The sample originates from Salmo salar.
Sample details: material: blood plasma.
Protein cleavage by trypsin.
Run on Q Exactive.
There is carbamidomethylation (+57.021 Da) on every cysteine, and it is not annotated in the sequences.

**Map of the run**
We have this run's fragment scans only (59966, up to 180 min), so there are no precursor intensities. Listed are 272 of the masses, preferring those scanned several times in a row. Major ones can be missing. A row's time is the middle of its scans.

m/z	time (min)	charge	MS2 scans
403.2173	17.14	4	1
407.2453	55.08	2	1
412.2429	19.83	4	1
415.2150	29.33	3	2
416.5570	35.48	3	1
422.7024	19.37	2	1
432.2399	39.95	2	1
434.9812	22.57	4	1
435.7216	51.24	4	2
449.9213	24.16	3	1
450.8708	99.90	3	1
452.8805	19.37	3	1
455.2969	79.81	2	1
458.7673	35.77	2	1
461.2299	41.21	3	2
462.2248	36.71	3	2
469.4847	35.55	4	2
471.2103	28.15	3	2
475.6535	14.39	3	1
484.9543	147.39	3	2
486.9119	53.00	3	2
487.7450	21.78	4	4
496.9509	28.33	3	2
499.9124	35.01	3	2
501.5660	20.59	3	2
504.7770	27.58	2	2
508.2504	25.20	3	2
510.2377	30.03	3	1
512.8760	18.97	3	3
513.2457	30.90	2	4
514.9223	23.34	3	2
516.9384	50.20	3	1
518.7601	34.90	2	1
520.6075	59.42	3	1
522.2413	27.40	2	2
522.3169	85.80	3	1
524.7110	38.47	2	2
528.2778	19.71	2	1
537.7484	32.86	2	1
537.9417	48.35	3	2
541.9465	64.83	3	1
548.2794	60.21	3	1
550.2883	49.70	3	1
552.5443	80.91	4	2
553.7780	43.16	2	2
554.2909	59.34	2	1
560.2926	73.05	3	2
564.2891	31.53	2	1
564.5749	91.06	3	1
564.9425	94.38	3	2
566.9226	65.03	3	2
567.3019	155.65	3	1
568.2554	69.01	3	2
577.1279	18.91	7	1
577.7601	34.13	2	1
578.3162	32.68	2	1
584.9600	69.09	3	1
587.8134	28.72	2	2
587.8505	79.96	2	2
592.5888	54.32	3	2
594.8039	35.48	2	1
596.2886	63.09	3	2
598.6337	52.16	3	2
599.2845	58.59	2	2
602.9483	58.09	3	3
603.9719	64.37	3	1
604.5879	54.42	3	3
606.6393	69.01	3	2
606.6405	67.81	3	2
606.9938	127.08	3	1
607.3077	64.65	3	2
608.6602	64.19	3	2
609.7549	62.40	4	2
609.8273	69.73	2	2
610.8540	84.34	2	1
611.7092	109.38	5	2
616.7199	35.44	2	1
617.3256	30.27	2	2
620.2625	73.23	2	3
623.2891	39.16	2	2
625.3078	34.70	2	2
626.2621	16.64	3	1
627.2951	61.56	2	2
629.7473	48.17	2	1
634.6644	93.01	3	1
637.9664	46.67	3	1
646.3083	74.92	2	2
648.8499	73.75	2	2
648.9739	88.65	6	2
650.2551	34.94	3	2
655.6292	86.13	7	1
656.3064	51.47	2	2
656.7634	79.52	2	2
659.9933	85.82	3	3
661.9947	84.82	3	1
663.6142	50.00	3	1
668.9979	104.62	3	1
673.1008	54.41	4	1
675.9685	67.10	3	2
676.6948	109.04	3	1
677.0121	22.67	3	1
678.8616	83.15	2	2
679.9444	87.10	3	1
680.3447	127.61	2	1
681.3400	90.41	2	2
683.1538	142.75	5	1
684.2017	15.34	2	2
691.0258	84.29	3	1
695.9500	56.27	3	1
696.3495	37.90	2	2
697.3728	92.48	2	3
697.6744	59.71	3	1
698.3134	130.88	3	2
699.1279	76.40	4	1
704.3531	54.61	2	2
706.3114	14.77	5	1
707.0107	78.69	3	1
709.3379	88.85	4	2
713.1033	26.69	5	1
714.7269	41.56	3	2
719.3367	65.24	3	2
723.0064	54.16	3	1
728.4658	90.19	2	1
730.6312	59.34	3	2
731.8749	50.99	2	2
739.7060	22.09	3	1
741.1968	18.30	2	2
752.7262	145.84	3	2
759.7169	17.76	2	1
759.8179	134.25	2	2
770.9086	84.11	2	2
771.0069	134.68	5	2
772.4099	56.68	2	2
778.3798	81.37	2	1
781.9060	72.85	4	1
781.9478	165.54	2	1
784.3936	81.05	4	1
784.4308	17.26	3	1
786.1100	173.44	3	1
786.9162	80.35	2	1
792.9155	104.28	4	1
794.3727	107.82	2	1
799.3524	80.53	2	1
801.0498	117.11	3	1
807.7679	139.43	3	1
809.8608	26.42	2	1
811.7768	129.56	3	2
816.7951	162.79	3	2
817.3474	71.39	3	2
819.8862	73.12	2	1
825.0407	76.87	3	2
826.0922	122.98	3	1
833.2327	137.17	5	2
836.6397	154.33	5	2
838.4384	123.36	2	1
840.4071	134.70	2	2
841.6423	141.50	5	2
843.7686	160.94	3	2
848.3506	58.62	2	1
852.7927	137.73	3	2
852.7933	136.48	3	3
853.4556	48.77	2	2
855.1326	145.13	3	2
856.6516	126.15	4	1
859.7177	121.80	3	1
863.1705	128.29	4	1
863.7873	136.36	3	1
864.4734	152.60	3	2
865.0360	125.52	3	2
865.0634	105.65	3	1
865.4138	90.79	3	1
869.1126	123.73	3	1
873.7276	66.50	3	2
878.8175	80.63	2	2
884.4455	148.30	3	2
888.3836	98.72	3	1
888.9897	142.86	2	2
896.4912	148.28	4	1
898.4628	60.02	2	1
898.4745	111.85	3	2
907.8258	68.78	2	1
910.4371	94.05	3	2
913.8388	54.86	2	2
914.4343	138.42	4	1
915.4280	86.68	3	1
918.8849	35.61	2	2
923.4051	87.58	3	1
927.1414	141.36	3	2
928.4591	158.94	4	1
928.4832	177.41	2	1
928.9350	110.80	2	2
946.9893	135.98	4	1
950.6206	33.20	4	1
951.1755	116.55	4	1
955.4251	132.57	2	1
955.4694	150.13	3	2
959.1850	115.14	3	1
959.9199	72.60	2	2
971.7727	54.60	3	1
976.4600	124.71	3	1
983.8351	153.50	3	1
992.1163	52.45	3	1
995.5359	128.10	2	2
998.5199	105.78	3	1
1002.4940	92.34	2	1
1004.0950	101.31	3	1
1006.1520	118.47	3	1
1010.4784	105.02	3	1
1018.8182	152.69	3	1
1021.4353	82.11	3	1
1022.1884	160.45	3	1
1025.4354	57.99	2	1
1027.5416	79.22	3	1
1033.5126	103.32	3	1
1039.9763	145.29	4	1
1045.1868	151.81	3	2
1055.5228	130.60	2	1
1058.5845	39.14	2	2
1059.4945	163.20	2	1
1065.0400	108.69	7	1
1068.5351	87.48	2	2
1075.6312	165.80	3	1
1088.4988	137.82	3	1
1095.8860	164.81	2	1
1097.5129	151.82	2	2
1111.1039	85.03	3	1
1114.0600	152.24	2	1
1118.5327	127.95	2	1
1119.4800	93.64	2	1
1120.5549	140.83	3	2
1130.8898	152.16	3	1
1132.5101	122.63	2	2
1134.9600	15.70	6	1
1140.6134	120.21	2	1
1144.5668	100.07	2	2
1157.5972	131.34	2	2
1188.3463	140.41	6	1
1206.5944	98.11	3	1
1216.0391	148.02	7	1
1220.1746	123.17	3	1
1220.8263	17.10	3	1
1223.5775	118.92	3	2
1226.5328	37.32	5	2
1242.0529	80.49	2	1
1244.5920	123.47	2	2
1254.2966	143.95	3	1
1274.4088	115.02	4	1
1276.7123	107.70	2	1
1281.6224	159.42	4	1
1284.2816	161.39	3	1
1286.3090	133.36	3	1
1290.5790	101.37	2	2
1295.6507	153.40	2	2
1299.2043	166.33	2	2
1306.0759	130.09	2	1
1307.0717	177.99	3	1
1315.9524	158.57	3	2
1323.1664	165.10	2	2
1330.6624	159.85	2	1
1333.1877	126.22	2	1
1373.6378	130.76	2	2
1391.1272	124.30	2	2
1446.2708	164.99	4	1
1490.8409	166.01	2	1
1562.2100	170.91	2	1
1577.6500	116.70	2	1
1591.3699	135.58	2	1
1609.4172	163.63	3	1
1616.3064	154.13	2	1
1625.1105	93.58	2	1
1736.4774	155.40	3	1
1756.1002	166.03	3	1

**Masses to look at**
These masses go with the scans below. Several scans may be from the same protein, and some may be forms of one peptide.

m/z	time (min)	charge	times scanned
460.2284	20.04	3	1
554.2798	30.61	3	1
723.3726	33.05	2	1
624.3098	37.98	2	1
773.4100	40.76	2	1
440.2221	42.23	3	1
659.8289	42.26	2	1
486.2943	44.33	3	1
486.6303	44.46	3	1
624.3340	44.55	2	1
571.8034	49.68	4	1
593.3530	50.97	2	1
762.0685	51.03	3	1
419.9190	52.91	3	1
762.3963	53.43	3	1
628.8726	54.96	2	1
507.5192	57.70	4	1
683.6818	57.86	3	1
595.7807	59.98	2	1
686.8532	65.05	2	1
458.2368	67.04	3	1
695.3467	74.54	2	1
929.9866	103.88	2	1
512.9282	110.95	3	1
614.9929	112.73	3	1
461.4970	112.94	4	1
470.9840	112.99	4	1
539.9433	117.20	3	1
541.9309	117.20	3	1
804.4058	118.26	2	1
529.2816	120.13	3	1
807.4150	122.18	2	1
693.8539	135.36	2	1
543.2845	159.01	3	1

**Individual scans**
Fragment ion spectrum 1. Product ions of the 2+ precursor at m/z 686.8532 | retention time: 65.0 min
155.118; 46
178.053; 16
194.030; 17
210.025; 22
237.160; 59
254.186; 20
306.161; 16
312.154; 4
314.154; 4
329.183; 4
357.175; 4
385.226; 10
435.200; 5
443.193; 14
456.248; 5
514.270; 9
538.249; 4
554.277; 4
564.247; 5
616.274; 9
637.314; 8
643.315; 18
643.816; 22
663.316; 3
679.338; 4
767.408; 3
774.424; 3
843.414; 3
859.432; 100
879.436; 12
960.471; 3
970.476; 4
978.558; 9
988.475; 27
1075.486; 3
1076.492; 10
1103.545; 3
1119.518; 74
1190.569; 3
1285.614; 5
Identified fragments:
- y2+, 306.161
- y3+, 435.200
- y4+, 564.247
- y5+, 663.316
- y7+, 859.432
- y8+, 988.475
- y9+, 1119.518
- b2+, 254.186
- b3+, 385.226
- b4+, 514.270
- y8-H2O+, 970.476
- b2-NH3+, 237.160
Interpretation: [Delta:H(2)C(2)]-VKMEPVVEEMR 40%; anything else 60%
From: Apolipoprotein A-I (APOA1, B5XBH3), if the peptide is right

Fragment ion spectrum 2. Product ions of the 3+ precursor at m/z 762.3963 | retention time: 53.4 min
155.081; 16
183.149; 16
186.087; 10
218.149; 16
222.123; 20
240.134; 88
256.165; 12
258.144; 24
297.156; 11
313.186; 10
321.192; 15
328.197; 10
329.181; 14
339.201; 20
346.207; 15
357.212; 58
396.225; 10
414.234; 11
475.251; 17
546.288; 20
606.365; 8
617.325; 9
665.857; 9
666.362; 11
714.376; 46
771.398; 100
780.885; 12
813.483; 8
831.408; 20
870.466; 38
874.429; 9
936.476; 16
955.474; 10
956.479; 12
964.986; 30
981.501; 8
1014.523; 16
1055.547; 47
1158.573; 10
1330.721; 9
Identified fragments:
- y2+, 218.149
- y3+, 346.207
- y4+, 475.251
- y5+, 546.288
- y6+, 617.325
- y7+, 714.376
- y8+, 771.398
- y9+, 870.466
- y11+, 1055.547
- y13++, 665.857
- y15++, 780.885
- y16++, 831.408
- y18++, 936.476
- y19++, 964.986
- y20++, 1014.523
- b2+, 258.144
- b3+, 357.212
- b4+, 414.234
- b9+, 955.474
- y3-H2O+, 328.197
- y3-NH3+, 329.181
- y10-NH3+, 981.501
- y19-NH3++, 956.479
- b2-H2O+, 240.134
- b3-H2O+, 339.201
- b4-H2O+, 396.225
- b6-H2O+, 606.365
- internal GP, 155.081
- internal GQ, 186.087
- internal GPAA, 297.156
- y13++ iso1, 666.362
Interpretation: EKVGPLTN[Deamidated]DFKGQVGPAAEQAK 95%
From: Apolipoprotein A-I (APOA1, B5XBH3)

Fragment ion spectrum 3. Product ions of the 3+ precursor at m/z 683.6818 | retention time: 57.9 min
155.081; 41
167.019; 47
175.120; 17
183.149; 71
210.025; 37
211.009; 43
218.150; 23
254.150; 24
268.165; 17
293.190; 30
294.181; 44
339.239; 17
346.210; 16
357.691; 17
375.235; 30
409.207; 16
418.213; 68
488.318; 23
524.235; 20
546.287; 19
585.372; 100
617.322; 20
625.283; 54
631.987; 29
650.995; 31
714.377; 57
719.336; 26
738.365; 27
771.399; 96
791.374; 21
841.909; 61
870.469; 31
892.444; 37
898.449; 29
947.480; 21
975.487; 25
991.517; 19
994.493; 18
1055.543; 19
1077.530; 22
Compared with scan 2, this peptide measures about 236.14 Da lighter. The peaks in common include scan 2's y2+, y3+, y5+, y6+, y7+, y8+, y9+ and y11+. Moved by the same mass: that scan's b9+ to 719.336 (b7+ here).
Identified fragments:
- y2+, 218.150
- y3+, 346.210
- y5+, 546.287
- y6+, 617.322
- y7+, 714.377
- y7++, 357.691
- y8+, 771.399
- y9+, 870.469
- y11+, 1055.543
- y15++, 791.374
- y16++, 841.909
- y17++, 898.449
- y19++, 975.487
- b3+, 254.150
- b7+, 719.336
- b9+, 994.493
- internal GPL, 268.165
Interpretation: VGPLTNDFKGQVGPAAEQAK plus a sodium ion in place of a proton (+21.982 Da), site not determined 90%
From: Apolipoprotein A-I (APOA1, B5XBH3)

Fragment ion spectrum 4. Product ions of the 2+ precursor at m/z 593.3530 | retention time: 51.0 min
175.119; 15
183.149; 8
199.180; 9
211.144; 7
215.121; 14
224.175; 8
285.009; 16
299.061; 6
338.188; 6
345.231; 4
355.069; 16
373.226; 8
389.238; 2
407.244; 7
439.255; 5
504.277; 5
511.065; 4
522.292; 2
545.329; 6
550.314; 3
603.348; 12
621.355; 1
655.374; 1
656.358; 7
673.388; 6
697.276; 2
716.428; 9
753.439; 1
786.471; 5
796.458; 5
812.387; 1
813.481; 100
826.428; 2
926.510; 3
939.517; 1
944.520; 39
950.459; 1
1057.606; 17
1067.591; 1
Identified fragments:
- y1+, 175.119
- y4+, 504.277
- y5+, 603.348
- y6+, 716.428
- y7+, 813.481
- y7++, 407.244
- y8+, 944.520
- y9+, 1057.606
- b3+, 373.226
- y7-NH3+, 796.458
- y8-H2O+, 926.510
- b2-H2O+, 224.175
- a3+, 345.231
- internal PI-CO, 183.149
- internal PI, 211.144
- internal PIVE, 439.255
Interpretation: KLMPIVETVR 99%
From: Apolipoprotein A-I (APOA1, B5XBH3)

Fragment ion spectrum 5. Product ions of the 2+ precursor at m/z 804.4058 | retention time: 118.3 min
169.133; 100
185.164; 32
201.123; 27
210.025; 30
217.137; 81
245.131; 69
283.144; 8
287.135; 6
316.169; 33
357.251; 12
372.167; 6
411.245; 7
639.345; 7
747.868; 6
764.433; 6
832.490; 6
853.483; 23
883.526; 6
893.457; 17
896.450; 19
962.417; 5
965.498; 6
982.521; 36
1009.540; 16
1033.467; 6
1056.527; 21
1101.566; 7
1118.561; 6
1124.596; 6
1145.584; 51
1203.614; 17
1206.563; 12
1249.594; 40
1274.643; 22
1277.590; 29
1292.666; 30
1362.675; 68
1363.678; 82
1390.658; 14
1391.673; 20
Identified fragments: no assignments
Interpretation: unknown

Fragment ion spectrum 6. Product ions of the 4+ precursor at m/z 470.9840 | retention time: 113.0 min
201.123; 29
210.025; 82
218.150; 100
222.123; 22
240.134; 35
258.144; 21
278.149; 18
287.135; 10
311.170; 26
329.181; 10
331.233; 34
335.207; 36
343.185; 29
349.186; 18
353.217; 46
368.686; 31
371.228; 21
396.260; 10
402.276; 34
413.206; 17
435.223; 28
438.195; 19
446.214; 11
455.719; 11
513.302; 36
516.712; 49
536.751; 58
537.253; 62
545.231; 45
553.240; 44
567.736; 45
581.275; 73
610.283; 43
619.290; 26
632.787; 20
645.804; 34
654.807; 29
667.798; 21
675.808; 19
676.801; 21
Identified fragments:
- y2+, 218.150
- y3+, 331.233
- y10++, 581.275
- y11++, 654.807
- b2+, 258.144
- b3+, 371.228
- b10++, 632.787
- y2-NH3+, 201.123
- y5-NH3+, 513.302
- y11-H2O++, 645.804
- b2-H2O+, 240.134
- b3-H2O+, 353.217
- b5-H2O++, 278.149
- b8-H2O++, 516.712
- internal SQA, 287.135
- internal ISQ-H2O, 311.170
- internal ISQ, 329.181
Interpretation: EKLMAFYETISQAIKA, carrying a calcium ion in place of two protons (+37.947 Da) at an undetermined site 90%
From: Apolipoprotein A-I (APOA1, B5XBH3)

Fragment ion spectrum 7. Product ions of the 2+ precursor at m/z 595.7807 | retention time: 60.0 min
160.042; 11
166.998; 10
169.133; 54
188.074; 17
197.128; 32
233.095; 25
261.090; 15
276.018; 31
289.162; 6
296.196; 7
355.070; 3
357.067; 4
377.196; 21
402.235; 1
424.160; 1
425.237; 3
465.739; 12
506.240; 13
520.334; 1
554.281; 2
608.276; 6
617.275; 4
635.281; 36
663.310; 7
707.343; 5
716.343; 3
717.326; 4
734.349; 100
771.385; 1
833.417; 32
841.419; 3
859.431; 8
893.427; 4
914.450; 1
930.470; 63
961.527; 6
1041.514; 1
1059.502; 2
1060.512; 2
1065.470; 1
Identified fragments:
- y3+, 377.196
- y4+, 506.240
- y5+, 635.281
- y6+, 734.349
- y7+, 833.417
- y8+, 930.470
- y8++, 465.739
- b2+, 261.090
- y5-H2O+, 617.275
- y6-H2O+, 716.343
- y6-NH3+, 717.326
- a2+, 233.095
- internal PV-CO, 169.133
- internal PV, 197.128
- internal PVV, 296.196
- internal EPVV, 425.237
- internal PVVEE, 554.281
Interpretation: MEPVVEEMRA 99%
From: Apolipoprotein A-I (APOA1, B5XBH3)

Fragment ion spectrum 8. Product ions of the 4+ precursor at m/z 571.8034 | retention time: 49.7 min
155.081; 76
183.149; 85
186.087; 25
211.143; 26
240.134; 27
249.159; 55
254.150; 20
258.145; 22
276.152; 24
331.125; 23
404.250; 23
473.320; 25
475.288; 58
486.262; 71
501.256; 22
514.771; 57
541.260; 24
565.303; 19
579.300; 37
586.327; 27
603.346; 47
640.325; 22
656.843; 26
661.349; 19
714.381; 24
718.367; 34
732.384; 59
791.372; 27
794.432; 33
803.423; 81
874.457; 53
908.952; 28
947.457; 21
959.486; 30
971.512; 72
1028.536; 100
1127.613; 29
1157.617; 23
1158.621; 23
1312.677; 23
Relative to scan 3, this peptide measures about 235.16 Da heavier. The peaks in common include that scan's b3+. Shifted by that mass, divided by the ion's charge: scan 3's y15++ to 908.952 (y17++ here), y16++ to 959.486 (y18++ here).
Identified fragments:
- y2+, 276.152
- y3+, 404.250
- y4+, 475.288
- y5+, 603.346
- y6+, 732.384
- y7+, 803.423
- y8+, 874.457
- y9+, 971.512
- y9++, 486.262
- y10+, 1028.536
- y10++, 514.771
- y11+, 1127.613
- y13+, 1312.677
- y13++, 656.843
- y15++, 794.432
- y17++, 908.952
- y18++, 959.486
- b3+, 254.150
- b11++, 579.300
- y2-H2O+, 258.145
- y5-NH3+, 586.327
- y6-H2O+, 714.381
- b6-NH3+, 565.303
- internal GP, 155.081
- internal PL-CO, 183.149
- internal GQ, 186.087
- internal PL, 211.143
- internal PAA, 240.134
- internal TND, 331.125
- internal PLTND, 541.260
Interpretation: VGPLTNDFKGQVGPAAEQAKEK 99%
From: Apolipoprotein A-I (APOA1, B5XBH3)

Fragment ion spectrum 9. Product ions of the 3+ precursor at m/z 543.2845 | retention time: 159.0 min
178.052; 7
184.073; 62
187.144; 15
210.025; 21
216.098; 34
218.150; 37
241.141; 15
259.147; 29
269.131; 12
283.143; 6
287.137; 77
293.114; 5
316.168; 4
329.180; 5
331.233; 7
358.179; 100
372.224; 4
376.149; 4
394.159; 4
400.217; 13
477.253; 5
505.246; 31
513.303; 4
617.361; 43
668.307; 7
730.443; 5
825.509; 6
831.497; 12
Identified fragments:
- y2+, 218.150
- y3+, 331.233
- y6+, 617.361
- y7+, 730.443
- y8+, 831.497
- b3+, 358.179
- b4+, 505.246
- b5+, 668.307
- y5-NH3+, 513.303
- b2-H2O+, 269.131
- a2+, 259.147
- a4+, 477.253
- internal SQ, 216.098
- internal YE, 293.114
- internal ISQ, 329.180
- internal YET-H2O, 376.149
- internal YET, 394.159
- internal ISQA, 400.217
Interpretation: [Delta:H(2)C(2)]-LM[Oxidation]AFYETISQAIKA 90%
From: Apolipoprotein A-I (APOA1, B5XBH3)

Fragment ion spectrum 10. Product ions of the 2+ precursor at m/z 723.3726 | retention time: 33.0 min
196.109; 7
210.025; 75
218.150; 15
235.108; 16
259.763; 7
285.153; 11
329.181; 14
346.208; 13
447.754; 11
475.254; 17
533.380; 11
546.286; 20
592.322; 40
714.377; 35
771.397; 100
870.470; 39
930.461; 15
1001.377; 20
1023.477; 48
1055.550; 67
Compared with scan 3, the neutral mass is about 603.29 Da lighter. Recurring here: scan 3's y2+, y3+, y5+, y7+, y8+, y9+ and y11+.
Identified fragments:
- y2+, 218.150
- y3+, 346.208
- y4+, 475.254
- y5+, 546.286
- y7+, 714.377
- y8+, 771.397
- y9+, 870.470
- y11+, 1055.550
- y12++, 592.322
- y3-NH3+, 329.181
- a2+, 235.108
- internal GQV, 285.153
Interpretation: DFKGQVGPAAEQAK 99%
From: Apolipoprotein A-I (APOA1, B5XBH3)

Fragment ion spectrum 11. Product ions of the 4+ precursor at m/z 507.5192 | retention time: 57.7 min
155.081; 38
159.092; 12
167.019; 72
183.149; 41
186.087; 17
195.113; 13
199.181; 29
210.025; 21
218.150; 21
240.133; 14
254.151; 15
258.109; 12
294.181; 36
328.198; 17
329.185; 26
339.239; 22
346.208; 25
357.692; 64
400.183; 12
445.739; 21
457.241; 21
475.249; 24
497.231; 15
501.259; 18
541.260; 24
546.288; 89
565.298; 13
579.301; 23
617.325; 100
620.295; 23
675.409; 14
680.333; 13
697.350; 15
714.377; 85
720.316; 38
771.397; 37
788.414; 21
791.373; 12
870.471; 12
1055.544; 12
Against scan 3, this peptide measures about 21.98 Da lighter. Shared peaks include scan 3's y3+, y5+, y6+, y7+, y7++, y8+, y9+ and y11+. Shifted by that mass: scan 3's b7+ to 697.350.
Identified fragments:
- y2+, 218.150
- y3+, 346.208
- y4+, 475.249
- y5+, 546.288
- y6+, 617.325
- y7+, 714.377
- y7++, 357.692
- y8+, 771.397
- y9+, 870.471
- y11+, 1055.544
- b3+, 254.151
- b7+, 697.350
- b11++, 579.301
- y3-H2O+, 328.198
- y3-NH3+, 329.185
- y4-H2O+, 457.241
- b6-NH3+, 565.298
- internal GP, 155.081
- internal GQ, 186.087
- internal PAA, 240.133
- internal EQ, 258.109
- internal AAEQ, 400.183
- internal PLTND, 541.260
Interpretation: VGPLTNDFKGQVGPAAEQAK 99%
From: Apolipoprotein A-I (APOA1, B5XBH3)

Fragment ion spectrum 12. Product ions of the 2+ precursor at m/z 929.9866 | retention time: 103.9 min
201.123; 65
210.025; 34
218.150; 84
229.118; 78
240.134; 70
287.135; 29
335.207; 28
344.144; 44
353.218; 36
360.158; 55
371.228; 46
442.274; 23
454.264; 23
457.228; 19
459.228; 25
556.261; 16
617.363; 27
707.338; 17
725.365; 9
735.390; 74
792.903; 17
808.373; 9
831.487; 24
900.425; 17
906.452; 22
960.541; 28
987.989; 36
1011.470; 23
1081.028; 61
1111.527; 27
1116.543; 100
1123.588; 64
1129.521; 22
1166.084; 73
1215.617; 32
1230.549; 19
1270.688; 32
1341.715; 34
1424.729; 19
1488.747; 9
Compared with scan 9, the neutral mass is about 231.13 Da heavier. The peaks in common include scan 9's y2+, y6+ and y8+.
Identified fragments:
- y2+, 218.150
- y6+, 617.363
- y8+, 831.487
- y9+, 960.541
- y10+, 1123.588
- y11+, 1270.688
- y12+, 1341.715
- y13+, 1488.747
- b3+, 371.228
- b9+, 1129.521
- y2-NH3+, 201.123
- y14-NH3++, 792.903
- b2-H2O+, 240.134
- b3-H2O+, 353.218
- b4-CH4SO+, 454.264
- b9-H2O+, 1111.527
- b9-H2O++, 556.261
- internal SQA, 287.135
Interpretation: EKLM[Oxidation]AFYETISQAIKA 99%
From: Apolipoprotein A-I (APOA1, B5XBH3)

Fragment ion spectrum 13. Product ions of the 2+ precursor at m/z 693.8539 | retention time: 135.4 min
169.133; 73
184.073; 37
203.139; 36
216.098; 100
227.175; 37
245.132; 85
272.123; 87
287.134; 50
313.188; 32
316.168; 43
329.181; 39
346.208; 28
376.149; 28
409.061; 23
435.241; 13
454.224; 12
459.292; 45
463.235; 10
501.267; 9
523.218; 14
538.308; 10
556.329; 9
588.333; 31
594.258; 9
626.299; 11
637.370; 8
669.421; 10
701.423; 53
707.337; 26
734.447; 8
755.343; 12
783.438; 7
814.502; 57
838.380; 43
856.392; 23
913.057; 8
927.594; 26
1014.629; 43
Identified fragments:
- y2+, 203.139
- b2+, 245.132
- b3+, 316.168
- b4+, 463.235
- b5+, 626.299
- b6+, 755.343
- b7+, 856.392
- y3-H2O+, 313.188
- b7-H2O+, 838.380
- a4+, 435.241
- internal SQA, 287.134
- internal ISQ, 329.181
Interpretation: LMAFYETISQAI 99%
From: Apolipoprotein A-I (APOA1, B5XBH3)

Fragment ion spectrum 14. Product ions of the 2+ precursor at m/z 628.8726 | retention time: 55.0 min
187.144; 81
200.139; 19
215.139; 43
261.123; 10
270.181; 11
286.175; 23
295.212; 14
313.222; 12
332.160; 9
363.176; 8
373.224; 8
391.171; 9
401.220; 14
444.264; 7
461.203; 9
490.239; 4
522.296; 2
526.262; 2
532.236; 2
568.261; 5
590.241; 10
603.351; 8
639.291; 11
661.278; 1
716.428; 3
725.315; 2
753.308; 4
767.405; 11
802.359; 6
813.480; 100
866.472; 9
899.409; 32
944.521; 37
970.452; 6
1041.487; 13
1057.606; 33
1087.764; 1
Against scan 4, the neutral mass is about 71.04 Da heavier. The peaks in common include that scan's y5+, y6+, y7+, y8+ and y9+. Shifted by that mass: scan 4's b3+ to 444.264 (b4+ here).
Identified fragments:
- y5+, 603.351
- y6+, 716.428
- y7+, 813.480
- y8+, 944.521
- y9+, 1057.606
- b2+, 200.139
- b3+, 313.222
- b4+, 444.264
- b3-H2O+, 295.212
- internal KLM, 373.224
Interpretation: AKLMPIVETVR 99%
From: Apolipoprotein A-I (APOA1, B5XBH3)
Probable second peptide in the scan: TLAAPYAEEYK [z=2] - b2+ 215.139, b3+ 286.175, y4+ 568.261, y6+ 802.359, y7+ 899.409, y8+ 970.452, y9+ 1041.487

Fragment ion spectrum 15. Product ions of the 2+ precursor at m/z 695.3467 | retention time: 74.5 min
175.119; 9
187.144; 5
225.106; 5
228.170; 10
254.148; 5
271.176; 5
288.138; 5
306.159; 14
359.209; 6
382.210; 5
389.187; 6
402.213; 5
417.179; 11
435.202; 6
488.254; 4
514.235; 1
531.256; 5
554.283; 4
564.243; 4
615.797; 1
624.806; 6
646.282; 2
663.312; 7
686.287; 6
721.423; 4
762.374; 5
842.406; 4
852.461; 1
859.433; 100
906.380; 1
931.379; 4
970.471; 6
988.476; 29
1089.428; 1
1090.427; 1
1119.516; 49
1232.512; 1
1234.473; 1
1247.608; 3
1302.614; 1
Identified fragments:
- y1+, 175.119
- y2+, 306.159
- y3+, 435.202
- y4+, 564.243
- y5+, 663.312
- y6+, 762.374
- y7+, 859.433
- y8+, 988.476
- y9+, 1119.516
- y10+, 1247.608
- b2+, 271.176
- b3+, 402.213
- b4+, 531.256
- y5-NH3+, 646.282
- y7-NH3+, 842.406
- y8-H2O+, 970.471
- y10-NH3++, 615.797
- b2-NH3+, 254.148
- b4-NH3+, 514.235
- internal KME, 389.187
- internal PVVEE, 554.283
Interpretation: [Carbamyl]-VKMEPVVEEMR 90%
From: Apolipoprotein A-I (APOA1, B5XBH3)

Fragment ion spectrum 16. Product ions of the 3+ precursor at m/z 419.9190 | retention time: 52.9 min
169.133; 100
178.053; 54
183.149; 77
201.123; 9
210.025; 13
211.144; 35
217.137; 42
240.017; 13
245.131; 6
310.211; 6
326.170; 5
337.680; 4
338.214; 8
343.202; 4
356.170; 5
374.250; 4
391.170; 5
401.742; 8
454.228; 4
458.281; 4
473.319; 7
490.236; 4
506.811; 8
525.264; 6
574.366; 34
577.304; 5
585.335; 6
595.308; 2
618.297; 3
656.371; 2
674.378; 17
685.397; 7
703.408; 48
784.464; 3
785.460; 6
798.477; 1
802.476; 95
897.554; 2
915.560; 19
Identified fragments:
- y3+, 374.250
- y4+, 473.319
- y5+, 574.366
- y6+, 703.408
- y7+, 802.476
- y7++, 401.742
- y8+, 915.560
- y8++, 458.281
- y9++, 506.811
- b2+, 245.131
- y2-NH3+, 201.123
- y6-H2O+, 685.397
- y6-H2O++, 343.202
- y7-H2O+, 784.464
- y8-H2O+, 897.554
- a2+, 217.137
- internal PI-CO, 183.149
- internal PI, 211.144
- internal PIV, 310.211
Interpretation: LMPIVETVRAK via the M+1 peak 99%
From: Apolipoprotein A-I (APOA1, B5XBH3)

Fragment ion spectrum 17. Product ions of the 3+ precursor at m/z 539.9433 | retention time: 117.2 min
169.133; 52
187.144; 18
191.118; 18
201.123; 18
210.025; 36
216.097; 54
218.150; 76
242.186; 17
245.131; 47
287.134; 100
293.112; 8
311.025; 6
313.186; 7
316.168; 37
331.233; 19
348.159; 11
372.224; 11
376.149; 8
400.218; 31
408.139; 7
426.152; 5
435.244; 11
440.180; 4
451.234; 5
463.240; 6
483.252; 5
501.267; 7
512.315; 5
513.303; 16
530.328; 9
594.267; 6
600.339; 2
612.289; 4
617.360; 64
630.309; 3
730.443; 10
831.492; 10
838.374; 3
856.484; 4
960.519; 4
Identified fragments: no assignments
Interpretation: unknown

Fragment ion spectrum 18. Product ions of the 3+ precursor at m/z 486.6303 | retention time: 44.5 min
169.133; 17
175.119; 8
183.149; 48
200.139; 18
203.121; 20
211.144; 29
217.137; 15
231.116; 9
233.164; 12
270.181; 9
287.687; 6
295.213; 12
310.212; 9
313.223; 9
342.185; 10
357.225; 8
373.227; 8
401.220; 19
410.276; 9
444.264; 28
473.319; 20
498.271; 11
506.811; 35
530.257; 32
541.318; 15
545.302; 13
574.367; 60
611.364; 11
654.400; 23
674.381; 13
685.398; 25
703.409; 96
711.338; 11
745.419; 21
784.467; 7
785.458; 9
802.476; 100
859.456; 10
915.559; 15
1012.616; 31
Identified fragments:
- y4+, 473.319
- y5+, 574.367
- y5++, 287.687
- y6+, 703.409
- y7+, 802.476
- y8+, 915.559
- y9+, 1012.616
- y9++, 506.811
- b2+, 200.139
- b3+, 313.223
- b4+, 444.264
- b5+, 541.318
- b6+, 654.400
- y3-NH3+, 357.225
- y6-H2O+, 685.398
- y7-H2O+, 784.467
- y7-NH3+, 785.458
- b3-H2O+, 295.213
- internal PI-CO, 183.149
- internal PI, 211.144
- internal PIV, 310.212
- internal LMP, 342.185
- internal KLM, 373.227
Interpretation: AKLMPIVETVRAK via the M+2 peak 99%
From: Apolipoprotein A-I (APOA1, B5XBH3)

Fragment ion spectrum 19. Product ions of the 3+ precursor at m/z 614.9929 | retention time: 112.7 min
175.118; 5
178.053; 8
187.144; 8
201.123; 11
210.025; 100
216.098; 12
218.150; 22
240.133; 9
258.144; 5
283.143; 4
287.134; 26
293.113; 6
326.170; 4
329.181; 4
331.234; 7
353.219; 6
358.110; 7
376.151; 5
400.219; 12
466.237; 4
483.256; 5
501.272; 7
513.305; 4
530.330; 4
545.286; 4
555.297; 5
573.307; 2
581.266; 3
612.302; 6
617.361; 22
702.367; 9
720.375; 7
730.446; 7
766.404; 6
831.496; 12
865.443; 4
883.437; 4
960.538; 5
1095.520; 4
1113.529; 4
Relative to scan 12, this peptide measures about 16.00 Da lighter. Shared peaks include scan 12's y2+, y6+, y8+ and y9+. Moved by the same mass: that scan's b9+ to 1113.529.
Identified fragments:
- y2+, 218.150
- y3+, 331.234
- y5+, 530.330
- y6+, 617.361
- y7+, 730.446
- y8+, 831.496
- y9+, 960.538
- b2+, 258.144
- b5+, 573.307
- b6+, 720.375
- b7+, 883.437
- b9+, 1113.529
- y2-NH3+, 201.123
- y5-NH3+, 513.305
- b2-H2O+, 240.133
- b3-H2O+, 353.219
- b5-H2O+, 555.297
- b6-H2O+, 702.367
- b9-H2O+, 1095.520
- internal SQA, 287.134
- internal ISQ, 329.181
- internal ISQA, 400.219
Interpretation: EKLMAFYETISQAIKA 99%
From: Apolipoprotein A-I (APOA1, B5XBH3)

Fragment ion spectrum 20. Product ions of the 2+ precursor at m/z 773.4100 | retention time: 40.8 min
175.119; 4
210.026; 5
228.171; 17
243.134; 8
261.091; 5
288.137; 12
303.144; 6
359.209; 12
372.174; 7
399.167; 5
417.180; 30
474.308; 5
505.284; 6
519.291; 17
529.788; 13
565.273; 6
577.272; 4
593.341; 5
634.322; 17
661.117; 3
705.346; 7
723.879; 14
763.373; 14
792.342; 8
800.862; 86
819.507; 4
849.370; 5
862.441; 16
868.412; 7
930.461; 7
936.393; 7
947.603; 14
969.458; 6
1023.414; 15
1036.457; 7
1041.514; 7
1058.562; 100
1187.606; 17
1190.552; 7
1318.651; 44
Identified fragments:
- y4+, 505.284
- y5+, 634.322
- y6+, 763.373
- y7+, 862.441
- y9+, 1058.562
- y9++, 529.788
- y10+, 1187.606
- y11+, 1318.651
- y12++, 723.879
- b2+, 228.171
- b3+, 359.209
- b9+, 1041.514
- internal ME, 261.091
Interpretation: VKMEPVVEEMRAK 99%
From: Apolipoprotein A-I (APOA1, B5XBH3)

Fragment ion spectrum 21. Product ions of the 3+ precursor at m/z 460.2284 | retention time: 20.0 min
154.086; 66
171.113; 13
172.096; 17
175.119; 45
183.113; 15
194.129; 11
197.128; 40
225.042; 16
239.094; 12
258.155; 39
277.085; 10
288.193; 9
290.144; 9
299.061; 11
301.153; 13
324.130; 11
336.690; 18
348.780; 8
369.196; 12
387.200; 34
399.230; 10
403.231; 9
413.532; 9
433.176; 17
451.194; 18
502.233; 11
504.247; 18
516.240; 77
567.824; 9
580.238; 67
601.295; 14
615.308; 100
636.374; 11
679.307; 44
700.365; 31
Identified fragments:
- y1+, 175.119
- y3+, 451.194
- y4+, 580.238
- y5+, 679.307
- b4+, 504.247
- b5+, 601.295
- b5++, 301.153
- b6+, 700.365
- y2-CH4SO+, 258.155
- y4-CH4SO+, 516.240
- y5-CH4SO+, 615.308
- internal KM[Oxidation]EP, 502.233
Interpretation: VKM[Oxidation]EPVVEEM[Oxidation]R 99%
From: Apolipoprotein A-I (APOA1, B5XBH3)

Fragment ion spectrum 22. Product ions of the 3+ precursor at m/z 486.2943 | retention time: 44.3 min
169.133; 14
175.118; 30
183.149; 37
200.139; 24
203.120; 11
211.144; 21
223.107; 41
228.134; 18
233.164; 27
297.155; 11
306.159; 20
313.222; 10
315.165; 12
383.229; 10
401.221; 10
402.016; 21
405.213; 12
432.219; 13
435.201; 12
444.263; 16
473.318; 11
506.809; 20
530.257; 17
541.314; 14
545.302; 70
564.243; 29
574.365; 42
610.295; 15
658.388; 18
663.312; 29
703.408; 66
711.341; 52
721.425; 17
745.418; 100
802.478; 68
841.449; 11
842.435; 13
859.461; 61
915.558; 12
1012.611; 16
Identified fragments:
- y4+, 473.318
- y5+, 574.365
- y6+, 703.408
- y7+, 802.478
- y8+, 915.558
- y9+, 1012.611
- y9++, 506.809
- b2+, 200.139
- b3+, 313.222
- b4+, 444.263
- b5+, 541.314
Interpretation: AKLMPIVETVRAK via the M+1 peak 99%
From: Apolipoprotein A-I (APOA1, B5XBH3)

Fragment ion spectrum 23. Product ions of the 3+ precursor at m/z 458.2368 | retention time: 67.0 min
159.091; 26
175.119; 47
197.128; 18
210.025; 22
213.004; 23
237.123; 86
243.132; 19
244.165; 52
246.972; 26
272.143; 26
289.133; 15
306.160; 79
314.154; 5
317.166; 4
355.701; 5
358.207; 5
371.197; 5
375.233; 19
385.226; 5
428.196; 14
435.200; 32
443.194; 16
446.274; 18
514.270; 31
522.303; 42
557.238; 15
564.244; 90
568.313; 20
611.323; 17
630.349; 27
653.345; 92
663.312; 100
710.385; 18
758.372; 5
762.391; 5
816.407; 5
Against scan 15, the neutral mass is about 16.99 Da lighter. Shared peaks include scan 15's y1+, y2+, y3+, y4+, y5+ and y6+. Shifted by that mass: that scan's b3+ to 385.226, b4+ to 514.270.
Identified fragments:
- y1+, 175.119
- y2+, 306.160
- y3+, 435.200
- y4+, 564.244
- y5+, 663.312
- y6+, 762.391
- b3+, 385.226
- b4+, 514.270
- b5+, 611.323
- b6+, 710.385
- b6++, 355.701
- y2-NH3+, 289.133
- internal PV, 197.128
Interpretation: [Delta:H(2)C(2)]-VKMEPVVEEMR 85%; anything else 15%
From: Apolipoprotein A-I (APOA1, B5XBH3)

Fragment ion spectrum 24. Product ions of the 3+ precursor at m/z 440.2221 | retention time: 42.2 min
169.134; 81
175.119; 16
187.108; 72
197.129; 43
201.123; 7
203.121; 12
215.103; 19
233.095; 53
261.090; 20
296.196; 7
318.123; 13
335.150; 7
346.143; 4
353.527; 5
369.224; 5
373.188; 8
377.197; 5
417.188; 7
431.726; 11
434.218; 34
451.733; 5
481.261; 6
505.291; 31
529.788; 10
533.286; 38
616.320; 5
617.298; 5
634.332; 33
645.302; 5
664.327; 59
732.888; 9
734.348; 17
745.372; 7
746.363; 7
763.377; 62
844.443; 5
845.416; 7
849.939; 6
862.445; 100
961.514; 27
Compared with scan 7, the neutral mass is about 128.10 Da heavier. Shared peaks include scan 7's b2+. Moved by the same mass: that scan's y3+ to 505.291 (y4+ here), y4+ to 634.332 (y5+ here), y5+ to 763.377 (y6+ here), y6+ to 862.445 (y7+ here), y7+ to 961.514 (y8+ here).
Identified fragments:
- y4+, 505.291
- y5+, 634.332
- y6+, 763.377
- y7+, 862.445
- y7++, 431.726
- y8+, 961.514
- y8++, 481.261
- y9++, 529.788
- y9+++, 353.527
- b2+, 261.090
- y2-NH3+, 201.123
- y5-H2O+, 616.320
- y6-H2O+, 745.372
- y6-H2O++, 373.188
- y7-H2O+, 844.443
- y7-NH3+, 845.416
- a2+, 233.095
- precursor-H2O+++, 434.218
- internal PV-CO, 169.134
- internal PV, 197.129
- internal PVV, 296.196
- internal EMR, 417.188
Interpretation: MEPVVEEMRAK 99%
From: Apolipoprotein A-I (APOA1, B5XBH3)

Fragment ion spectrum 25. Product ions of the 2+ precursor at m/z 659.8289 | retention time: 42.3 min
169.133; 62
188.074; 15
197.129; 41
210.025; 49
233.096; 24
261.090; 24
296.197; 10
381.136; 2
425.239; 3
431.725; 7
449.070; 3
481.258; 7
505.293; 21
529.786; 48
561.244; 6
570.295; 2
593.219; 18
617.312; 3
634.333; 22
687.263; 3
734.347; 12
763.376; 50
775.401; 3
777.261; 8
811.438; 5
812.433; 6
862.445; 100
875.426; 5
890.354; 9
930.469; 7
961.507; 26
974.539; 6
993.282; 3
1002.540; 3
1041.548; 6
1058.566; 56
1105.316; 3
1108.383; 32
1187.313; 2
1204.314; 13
Same neutral mass as scan 24, in a different charge state and at about the same time. Recurring here: scan 24's y4+, y5+, y6+, y7+, y7++, y8+, y8++ and y9++.
Identified fragments:
- y4+, 505.293
- y5+, 634.333
- y6+, 763.376
- y7+, 862.445
- y7++, 431.725
- y8+, 961.507
- y8++, 481.258
- y9+, 1058.566
- y9++, 529.786
- b2+, 261.090
- y5-NH3+, 617.312
- y9-NH3+, 1041.548
- a2+, 233.096
- internal PV-CO, 169.133
- internal PV, 197.129
- internal PVV, 296.197
- internal EPVV, 425.239
Interpretation: MEPVVEEMRAK 99%
From: Apolipoprotein A-I (APOA1, B5XBH3)

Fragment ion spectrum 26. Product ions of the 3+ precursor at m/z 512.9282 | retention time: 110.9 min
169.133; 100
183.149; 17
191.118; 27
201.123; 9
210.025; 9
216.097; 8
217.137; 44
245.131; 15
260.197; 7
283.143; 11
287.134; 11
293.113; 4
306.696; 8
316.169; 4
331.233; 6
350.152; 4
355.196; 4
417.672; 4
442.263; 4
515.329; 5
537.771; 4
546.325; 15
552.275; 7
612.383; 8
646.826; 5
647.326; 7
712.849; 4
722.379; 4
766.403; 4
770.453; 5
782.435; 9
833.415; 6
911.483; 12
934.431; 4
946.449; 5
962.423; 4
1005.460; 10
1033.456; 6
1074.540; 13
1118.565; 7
Identified fragments:
- y2+, 260.197
- y3+, 331.233
- y5+, 546.325
- y8+, 911.483
- y9+, 1074.540
- y9++, 537.771
- y11++, 646.826
- b2+, 245.131
- b3+, 316.169
- y4-NH3+, 442.263
- a2+, 217.137
- internal SQA, 287.134
- internal MAF, 350.152
- y11++ iso1, 647.326
Interpretation: LMAFYETISQAIK, carrying a sodium ion in place of a proton (+21.982 Da) at an undetermined site 90%
From: Apolipoprotein A-I (APOA1, B5XBH3)

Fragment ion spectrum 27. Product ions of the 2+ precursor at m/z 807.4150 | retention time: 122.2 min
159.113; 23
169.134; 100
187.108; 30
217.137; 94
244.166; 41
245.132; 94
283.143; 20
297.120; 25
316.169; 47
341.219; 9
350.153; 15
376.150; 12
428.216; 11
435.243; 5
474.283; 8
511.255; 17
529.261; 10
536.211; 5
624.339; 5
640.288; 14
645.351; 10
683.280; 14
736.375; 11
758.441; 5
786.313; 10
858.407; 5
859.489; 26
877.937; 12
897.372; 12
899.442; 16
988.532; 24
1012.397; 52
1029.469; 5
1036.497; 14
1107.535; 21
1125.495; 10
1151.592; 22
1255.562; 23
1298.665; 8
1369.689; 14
Relative to scan 26, the neutral mass is about 77.05 Da heavier. Recurring here: that scan's b2+ and b3+. Moved by the same mass: that scan's y8+ to 988.532 (y9+ here), y9+ to 1151.592 (y10+ here).
Identified fragments:
- y6+, 645.351
- y7+, 758.441
- y8+, 859.489
- y9+, 988.532
- y10+, 1151.592
- y11+, 1298.665
- y12+, 1369.689
- b2+, 245.132
- b3+, 316.169
- a2+, 217.137
- internal MAF, 350.153
- internal IS[Formyl]QA, 428.216
Interpretation: LMAFYETIS[Formyl]QAIKA 75%; anything else 25%
From: Apolipoprotein A-I (APOA1, B5XBH3), if the peptide is right

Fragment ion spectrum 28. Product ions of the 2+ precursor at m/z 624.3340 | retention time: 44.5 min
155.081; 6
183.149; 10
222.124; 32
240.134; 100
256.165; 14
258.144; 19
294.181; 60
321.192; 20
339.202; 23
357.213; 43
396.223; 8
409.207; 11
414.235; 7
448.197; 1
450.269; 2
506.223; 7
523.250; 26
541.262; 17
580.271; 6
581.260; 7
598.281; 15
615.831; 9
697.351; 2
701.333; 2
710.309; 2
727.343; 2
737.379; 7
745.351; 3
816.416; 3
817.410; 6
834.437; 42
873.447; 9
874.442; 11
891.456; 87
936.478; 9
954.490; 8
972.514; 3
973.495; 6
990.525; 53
Against scan 2, the neutral mass is about 1037.51 Da lighter. Recurring here: that scan's b2+, b3+ and b4+.
Identified fragments:
- y2+, 294.181
- y3+, 409.207
- y4+, 523.250
- y6+, 737.379
- y7+, 834.437
- y8+, 891.456
- y9+, 990.525
- b2+, 258.144
- b3+, 357.213
- b4+, 414.235
- b9+, 954.490
- y4-NH3+, 506.223
- y7-NH3+, 817.410
- y8-H2O+, 873.447
- y9-H2O+, 972.514
- y9-NH3+, 973.495
- b2-H2O+, 240.134
- b3-H2O+, 339.202
- b4-H2O+, 396.223
- b9-H2O+, 936.478
- internal GP, 155.081
- internal PLTND, 541.262
Interpretation: EKVGPLTNDFK 99%
From: Apolipoprotein A-I (APOA1, B5XBH3)

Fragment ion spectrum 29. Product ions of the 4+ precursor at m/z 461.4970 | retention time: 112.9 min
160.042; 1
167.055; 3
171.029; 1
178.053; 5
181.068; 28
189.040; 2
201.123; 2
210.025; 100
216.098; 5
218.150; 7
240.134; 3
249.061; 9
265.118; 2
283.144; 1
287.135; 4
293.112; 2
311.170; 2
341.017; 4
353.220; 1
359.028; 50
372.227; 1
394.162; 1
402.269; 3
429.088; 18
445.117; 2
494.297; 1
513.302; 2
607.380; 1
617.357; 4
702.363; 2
Identified fragments:
- y2+, 218.150
- y4+, 402.269
- y6+, 617.357
- y2-NH3+, 201.123
- y5-NH3+, 513.302
- b2-H2O+, 240.134
- b3-H2O+, 353.220
- b6-H2O+, 702.363
Interpretation: EKLMAFYETISQAIKA 60%; anything else 40%
From: Apolipoprotein A-I (APOA1, B5XBH3), if the peptide is right

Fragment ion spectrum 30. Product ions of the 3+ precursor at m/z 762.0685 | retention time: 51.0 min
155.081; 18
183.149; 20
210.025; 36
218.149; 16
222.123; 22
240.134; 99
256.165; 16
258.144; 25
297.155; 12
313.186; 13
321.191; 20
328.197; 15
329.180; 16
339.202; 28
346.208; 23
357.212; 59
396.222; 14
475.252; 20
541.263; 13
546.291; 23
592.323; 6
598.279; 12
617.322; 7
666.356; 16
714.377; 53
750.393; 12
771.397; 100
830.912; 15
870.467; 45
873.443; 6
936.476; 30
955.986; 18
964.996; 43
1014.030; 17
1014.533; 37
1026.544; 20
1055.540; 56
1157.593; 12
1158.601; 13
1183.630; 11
Against scan 2, the neutral mass is about 0.98 Da lighter. Recurring here: scan 2's y3+, y4+, y5+, y6+, y7+, y8+, y9+ and y11+. Shifted by that mass, divided by the ion's charge: scan 2's y16++ to 830.912, y20++ to 1014.030.
Identified fragments:
- y2+, 218.149
- y3+, 346.208
- y4+, 475.252
- y5+, 546.291
- y6+, 617.322
- y7+, 714.377
- y8+, 771.397
- y9+, 870.467
- y11+, 1055.540
- y12+, 1183.630
- y12++, 592.323
- y16++, 830.912
- y20++, 1014.030
- b2+, 258.144
- b3+, 357.212
- y3-H2O+, 328.197
- y3-NH3+, 329.180
- y19-NH3++, 955.986
- b2-H2O+, 240.134
- b3-H2O+, 339.202
- b4-H2O+, 396.222
- b9-H2O+, 936.476
- internal GP, 155.081
- internal GPAA, 297.155
- internal PLTND, 541.263
- y20++ iso1, 1014.533
Interpretation: EKVGPLTNDFKGQVGPAAEQAK 99%
From: Apolipoprotein A-I (APOA1, B5XBH3)

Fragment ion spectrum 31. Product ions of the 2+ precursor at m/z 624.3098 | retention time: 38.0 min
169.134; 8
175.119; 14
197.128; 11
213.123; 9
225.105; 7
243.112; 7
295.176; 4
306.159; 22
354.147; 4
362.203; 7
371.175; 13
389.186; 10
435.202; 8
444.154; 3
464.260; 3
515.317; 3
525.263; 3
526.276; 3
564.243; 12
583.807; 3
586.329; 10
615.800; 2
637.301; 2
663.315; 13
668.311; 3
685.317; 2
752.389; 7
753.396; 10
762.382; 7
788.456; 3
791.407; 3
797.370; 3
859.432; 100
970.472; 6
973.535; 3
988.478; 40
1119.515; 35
Compared with scan 23, the neutral mass is about 125.08 Da lighter. Shared peaks include that scan's y1+, y2+, y3+, y4+, y5+ and y6+. Shifted by that mass: scan 23's b4+ to 389.186 (b3+ here).
Identified fragments:
- y1+, 175.119
- y2+, 306.159
- y3+, 435.202
- y4+, 564.243
- y5+, 663.315
- y6+, 762.382
- y7+, 859.432
- y8+, 988.478
- y9+, 1119.515
- b3+, 389.186
- y8-H2O+, 970.472
- b3-H2O+, 371.175
- precursor-NH3++, 615.800
- internal PV-CO, 169.134
- internal PV, 197.128
Interpretation: KMEPVVEEMR 99%
From: Apolipoprotein A-I (APOA1, B5XBH3)

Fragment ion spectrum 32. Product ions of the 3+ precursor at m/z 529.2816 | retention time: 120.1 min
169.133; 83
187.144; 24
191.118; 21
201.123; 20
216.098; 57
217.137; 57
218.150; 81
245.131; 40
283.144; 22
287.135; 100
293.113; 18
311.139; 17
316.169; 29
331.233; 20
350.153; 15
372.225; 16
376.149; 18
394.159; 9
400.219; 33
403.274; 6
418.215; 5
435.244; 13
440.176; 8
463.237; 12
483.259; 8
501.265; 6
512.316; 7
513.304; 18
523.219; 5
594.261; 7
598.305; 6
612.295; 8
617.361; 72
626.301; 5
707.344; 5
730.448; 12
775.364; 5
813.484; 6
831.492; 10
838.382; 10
Against scan 13, this peptide measures about 199.13 Da heavier. Recurring here: that scan's b2+, b3+, b4+ and b5+.
Identified fragments:
- y2+, 218.150
- y3+, 331.233
- y6+, 617.361
- y7+, 730.448
- y8+, 831.492
- b2+, 245.131
- b3+, 316.169
- b4+, 463.237
- b5+, 626.301
- y2-NH3+, 201.123
- y5-NH3+, 513.304
- y8-H2O+, 813.484
- b7-H2O+, 838.382
- a2+, 217.137
- a4+, 435.244
- a5+, 598.305
- internal SQ, 216.098
- internal FY-CO, 283.144
- internal SQA, 287.135
- internal YE, 293.113
- internal FY, 311.139
- internal MAF, 350.153
- internal YET-H2O, 376.149
- internal YET, 394.159
- internal ISQA, 400.219
Interpretation: LMAFYETISQAIKA 99%
From: Apolipoprotein A-I (APOA1, B5XBH3)

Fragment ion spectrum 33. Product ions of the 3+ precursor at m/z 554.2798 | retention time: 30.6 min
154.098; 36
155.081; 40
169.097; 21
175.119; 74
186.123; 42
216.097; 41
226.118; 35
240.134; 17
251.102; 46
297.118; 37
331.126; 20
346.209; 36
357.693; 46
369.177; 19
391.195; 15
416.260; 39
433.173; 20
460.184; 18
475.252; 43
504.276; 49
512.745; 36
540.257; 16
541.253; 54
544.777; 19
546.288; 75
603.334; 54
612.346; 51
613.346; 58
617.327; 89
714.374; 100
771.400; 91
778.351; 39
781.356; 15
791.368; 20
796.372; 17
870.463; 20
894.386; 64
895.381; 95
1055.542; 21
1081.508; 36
Against scan 10, this peptide measures about 215.09 Da heavier. The peaks in common include that scan's y3+, y4+, y5+, y7+, y8+, y9+ and y11+.
Identified fragments:
- y3+, 346.209
- y4+, 475.252
- y5+, 546.288
- y6+, 617.327
- y7+, 714.374
- y7++, 357.693
- y8+, 771.400
- y9+, 870.463
- y11+, 1055.542
- b2+, 216.097
- b3+, 331.126
- b7+, 791.368
- b4-H2O+, 460.184
- internal GPA, 226.118
- internal PAA, 240.134
- internal PAAE, 369.177
- internal DFK, 391.195
Interpretation: TNDFKGQVGPAAEQAK 99%
From: Apolipoprotein A-I (APOA1, B5XBH3)

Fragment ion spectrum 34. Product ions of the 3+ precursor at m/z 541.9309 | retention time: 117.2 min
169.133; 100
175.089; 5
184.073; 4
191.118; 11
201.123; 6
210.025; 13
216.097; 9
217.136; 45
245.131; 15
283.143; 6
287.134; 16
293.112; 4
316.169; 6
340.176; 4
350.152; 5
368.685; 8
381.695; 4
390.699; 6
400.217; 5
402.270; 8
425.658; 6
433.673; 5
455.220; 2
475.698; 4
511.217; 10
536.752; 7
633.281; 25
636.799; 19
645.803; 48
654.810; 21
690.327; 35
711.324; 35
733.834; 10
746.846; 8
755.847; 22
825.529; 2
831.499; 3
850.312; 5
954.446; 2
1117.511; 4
Identified fragments:
- y4+, 402.270
- y8+, 831.499
- y11++, 654.810
- y12++, 690.327
- y13++, 755.847
- b2+, 245.131
- b3+, 316.169
- y2-NH3+, 201.123
- y11-H2O++, 645.803
- y13-H2O++, 746.846
- a2+, 217.136
- internal SQA, 287.134
- internal MAF, 350.152
- internal ISQA, 400.217
Interpretation: LMAFYETISQAIKA with a calcium ion in place of two protons (+37.947 Da) (unlocalised) 40%; anything else 60%
From: Apolipoprotein A-I (APOA1, B5XBH3), if the peptide is right

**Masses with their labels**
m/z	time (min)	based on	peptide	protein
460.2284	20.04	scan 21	VKM[Oxidation]EPVVEEM[Oxidation]R	APOA1
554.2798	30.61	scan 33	TNDFKGQVGPAAEQAK	APOA1
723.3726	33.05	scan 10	DFKGQVGPAAEQAK	APOA1
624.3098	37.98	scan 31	KMEPVVEEMR	APOA1
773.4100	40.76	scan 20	VKMEPVVEEMRAK	APOA1
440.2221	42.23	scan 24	MEPVVEEMRAK	APOA1
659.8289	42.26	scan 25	MEPVVEEMRAK	APOA1
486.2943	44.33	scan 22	AKLMPIVETVRAK via the M+1 peak	APOA1
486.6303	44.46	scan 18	AKLMPIVETVRAK via the M+2 peak	APOA1
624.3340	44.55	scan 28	EKVGPLTNDFK	APOA1
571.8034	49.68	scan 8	VGPLTNDFKGQVGPAAEQAKEK	APOA1
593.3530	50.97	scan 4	KLMPIVETVR	APOA1
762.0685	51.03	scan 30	EKVGPLTNDFKGQVGPAAEQAK	APOA1
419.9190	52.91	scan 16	LMPIVETVRAK via the M+1 peak	APOA1
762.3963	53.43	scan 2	EKVGPLTN[Deamidated]DFKGQVGPAAEQAK	APOA1
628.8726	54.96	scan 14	AKLMPIVETVR	APOA1
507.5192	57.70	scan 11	VGPLTNDFKGQVGPAAEQAK	APOA1
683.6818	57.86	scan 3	VGPLTNDFKGQVGPAAEQAK plus a sodium ion in place of a proton (+21.982 Da), site not determined	APOA1
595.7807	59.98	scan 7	MEPVVEEMRA	APOA1
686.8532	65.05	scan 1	[Delta:H(2)C(2)]-VKMEPVVEEMR (only a guess)	APOA1, if the peptide is right
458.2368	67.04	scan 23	[Delta:H(2)C(2)]-VKMEPVVEEMR	APOA1
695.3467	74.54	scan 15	[Carbamyl]-VKMEPVVEEMR	APOA1
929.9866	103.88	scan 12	EKLM[Oxidation]AFYETISQAIKA	APOA1
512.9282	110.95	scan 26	LMAFYETISQAIK, carrying a sodium ion in place of a proton (+21.982 Da) at an undetermined site	APOA1
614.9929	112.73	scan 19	EKLMAFYETISQAIKA	APOA1
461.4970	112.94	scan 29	EKLMAFYETISQAIKA (uncertain)	APOA1, if the peptide is right
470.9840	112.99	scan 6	EKLMAFYETISQAIKA with a calcium ion in place of two protons (+37.947 Da); the site is not settled	APOA1
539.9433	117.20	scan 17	no label	-
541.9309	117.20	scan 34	LMAFYETISQAIKA, carrying a calcium ion in place of two protons (+37.947 Da) at an undetermined site (only a guess)	APOA1, if the peptide is right
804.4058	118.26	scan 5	no label	-
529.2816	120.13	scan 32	LMAFYETISQAIKA	APOA1
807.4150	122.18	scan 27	LMAFYETIS[Formyl]QAIKA (uncertain)	APOA1, if the peptide is right
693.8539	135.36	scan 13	LMAFYETISQAI	APOA1
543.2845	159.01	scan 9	[Delta:H(2)C(2)]-LM[Oxidation]AFYETISQAIKA	APOA1

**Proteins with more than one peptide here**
- Scans 2, 3, 4, 6, 7, 8, 9, 10, 11, 12, 13, 14, 15, 16, 18, 19, 20, 21, 22, 23, 24, 25, 26, 28, 30, 31, 32 and 33: 19 peptides of Apolipoprotein A-I (APOA1, B5XBH3). These scans cover residues 159-171, 181-193 and 225-262 of its 262 residues. Scans 1, 27, 29 and 34 may belong here too.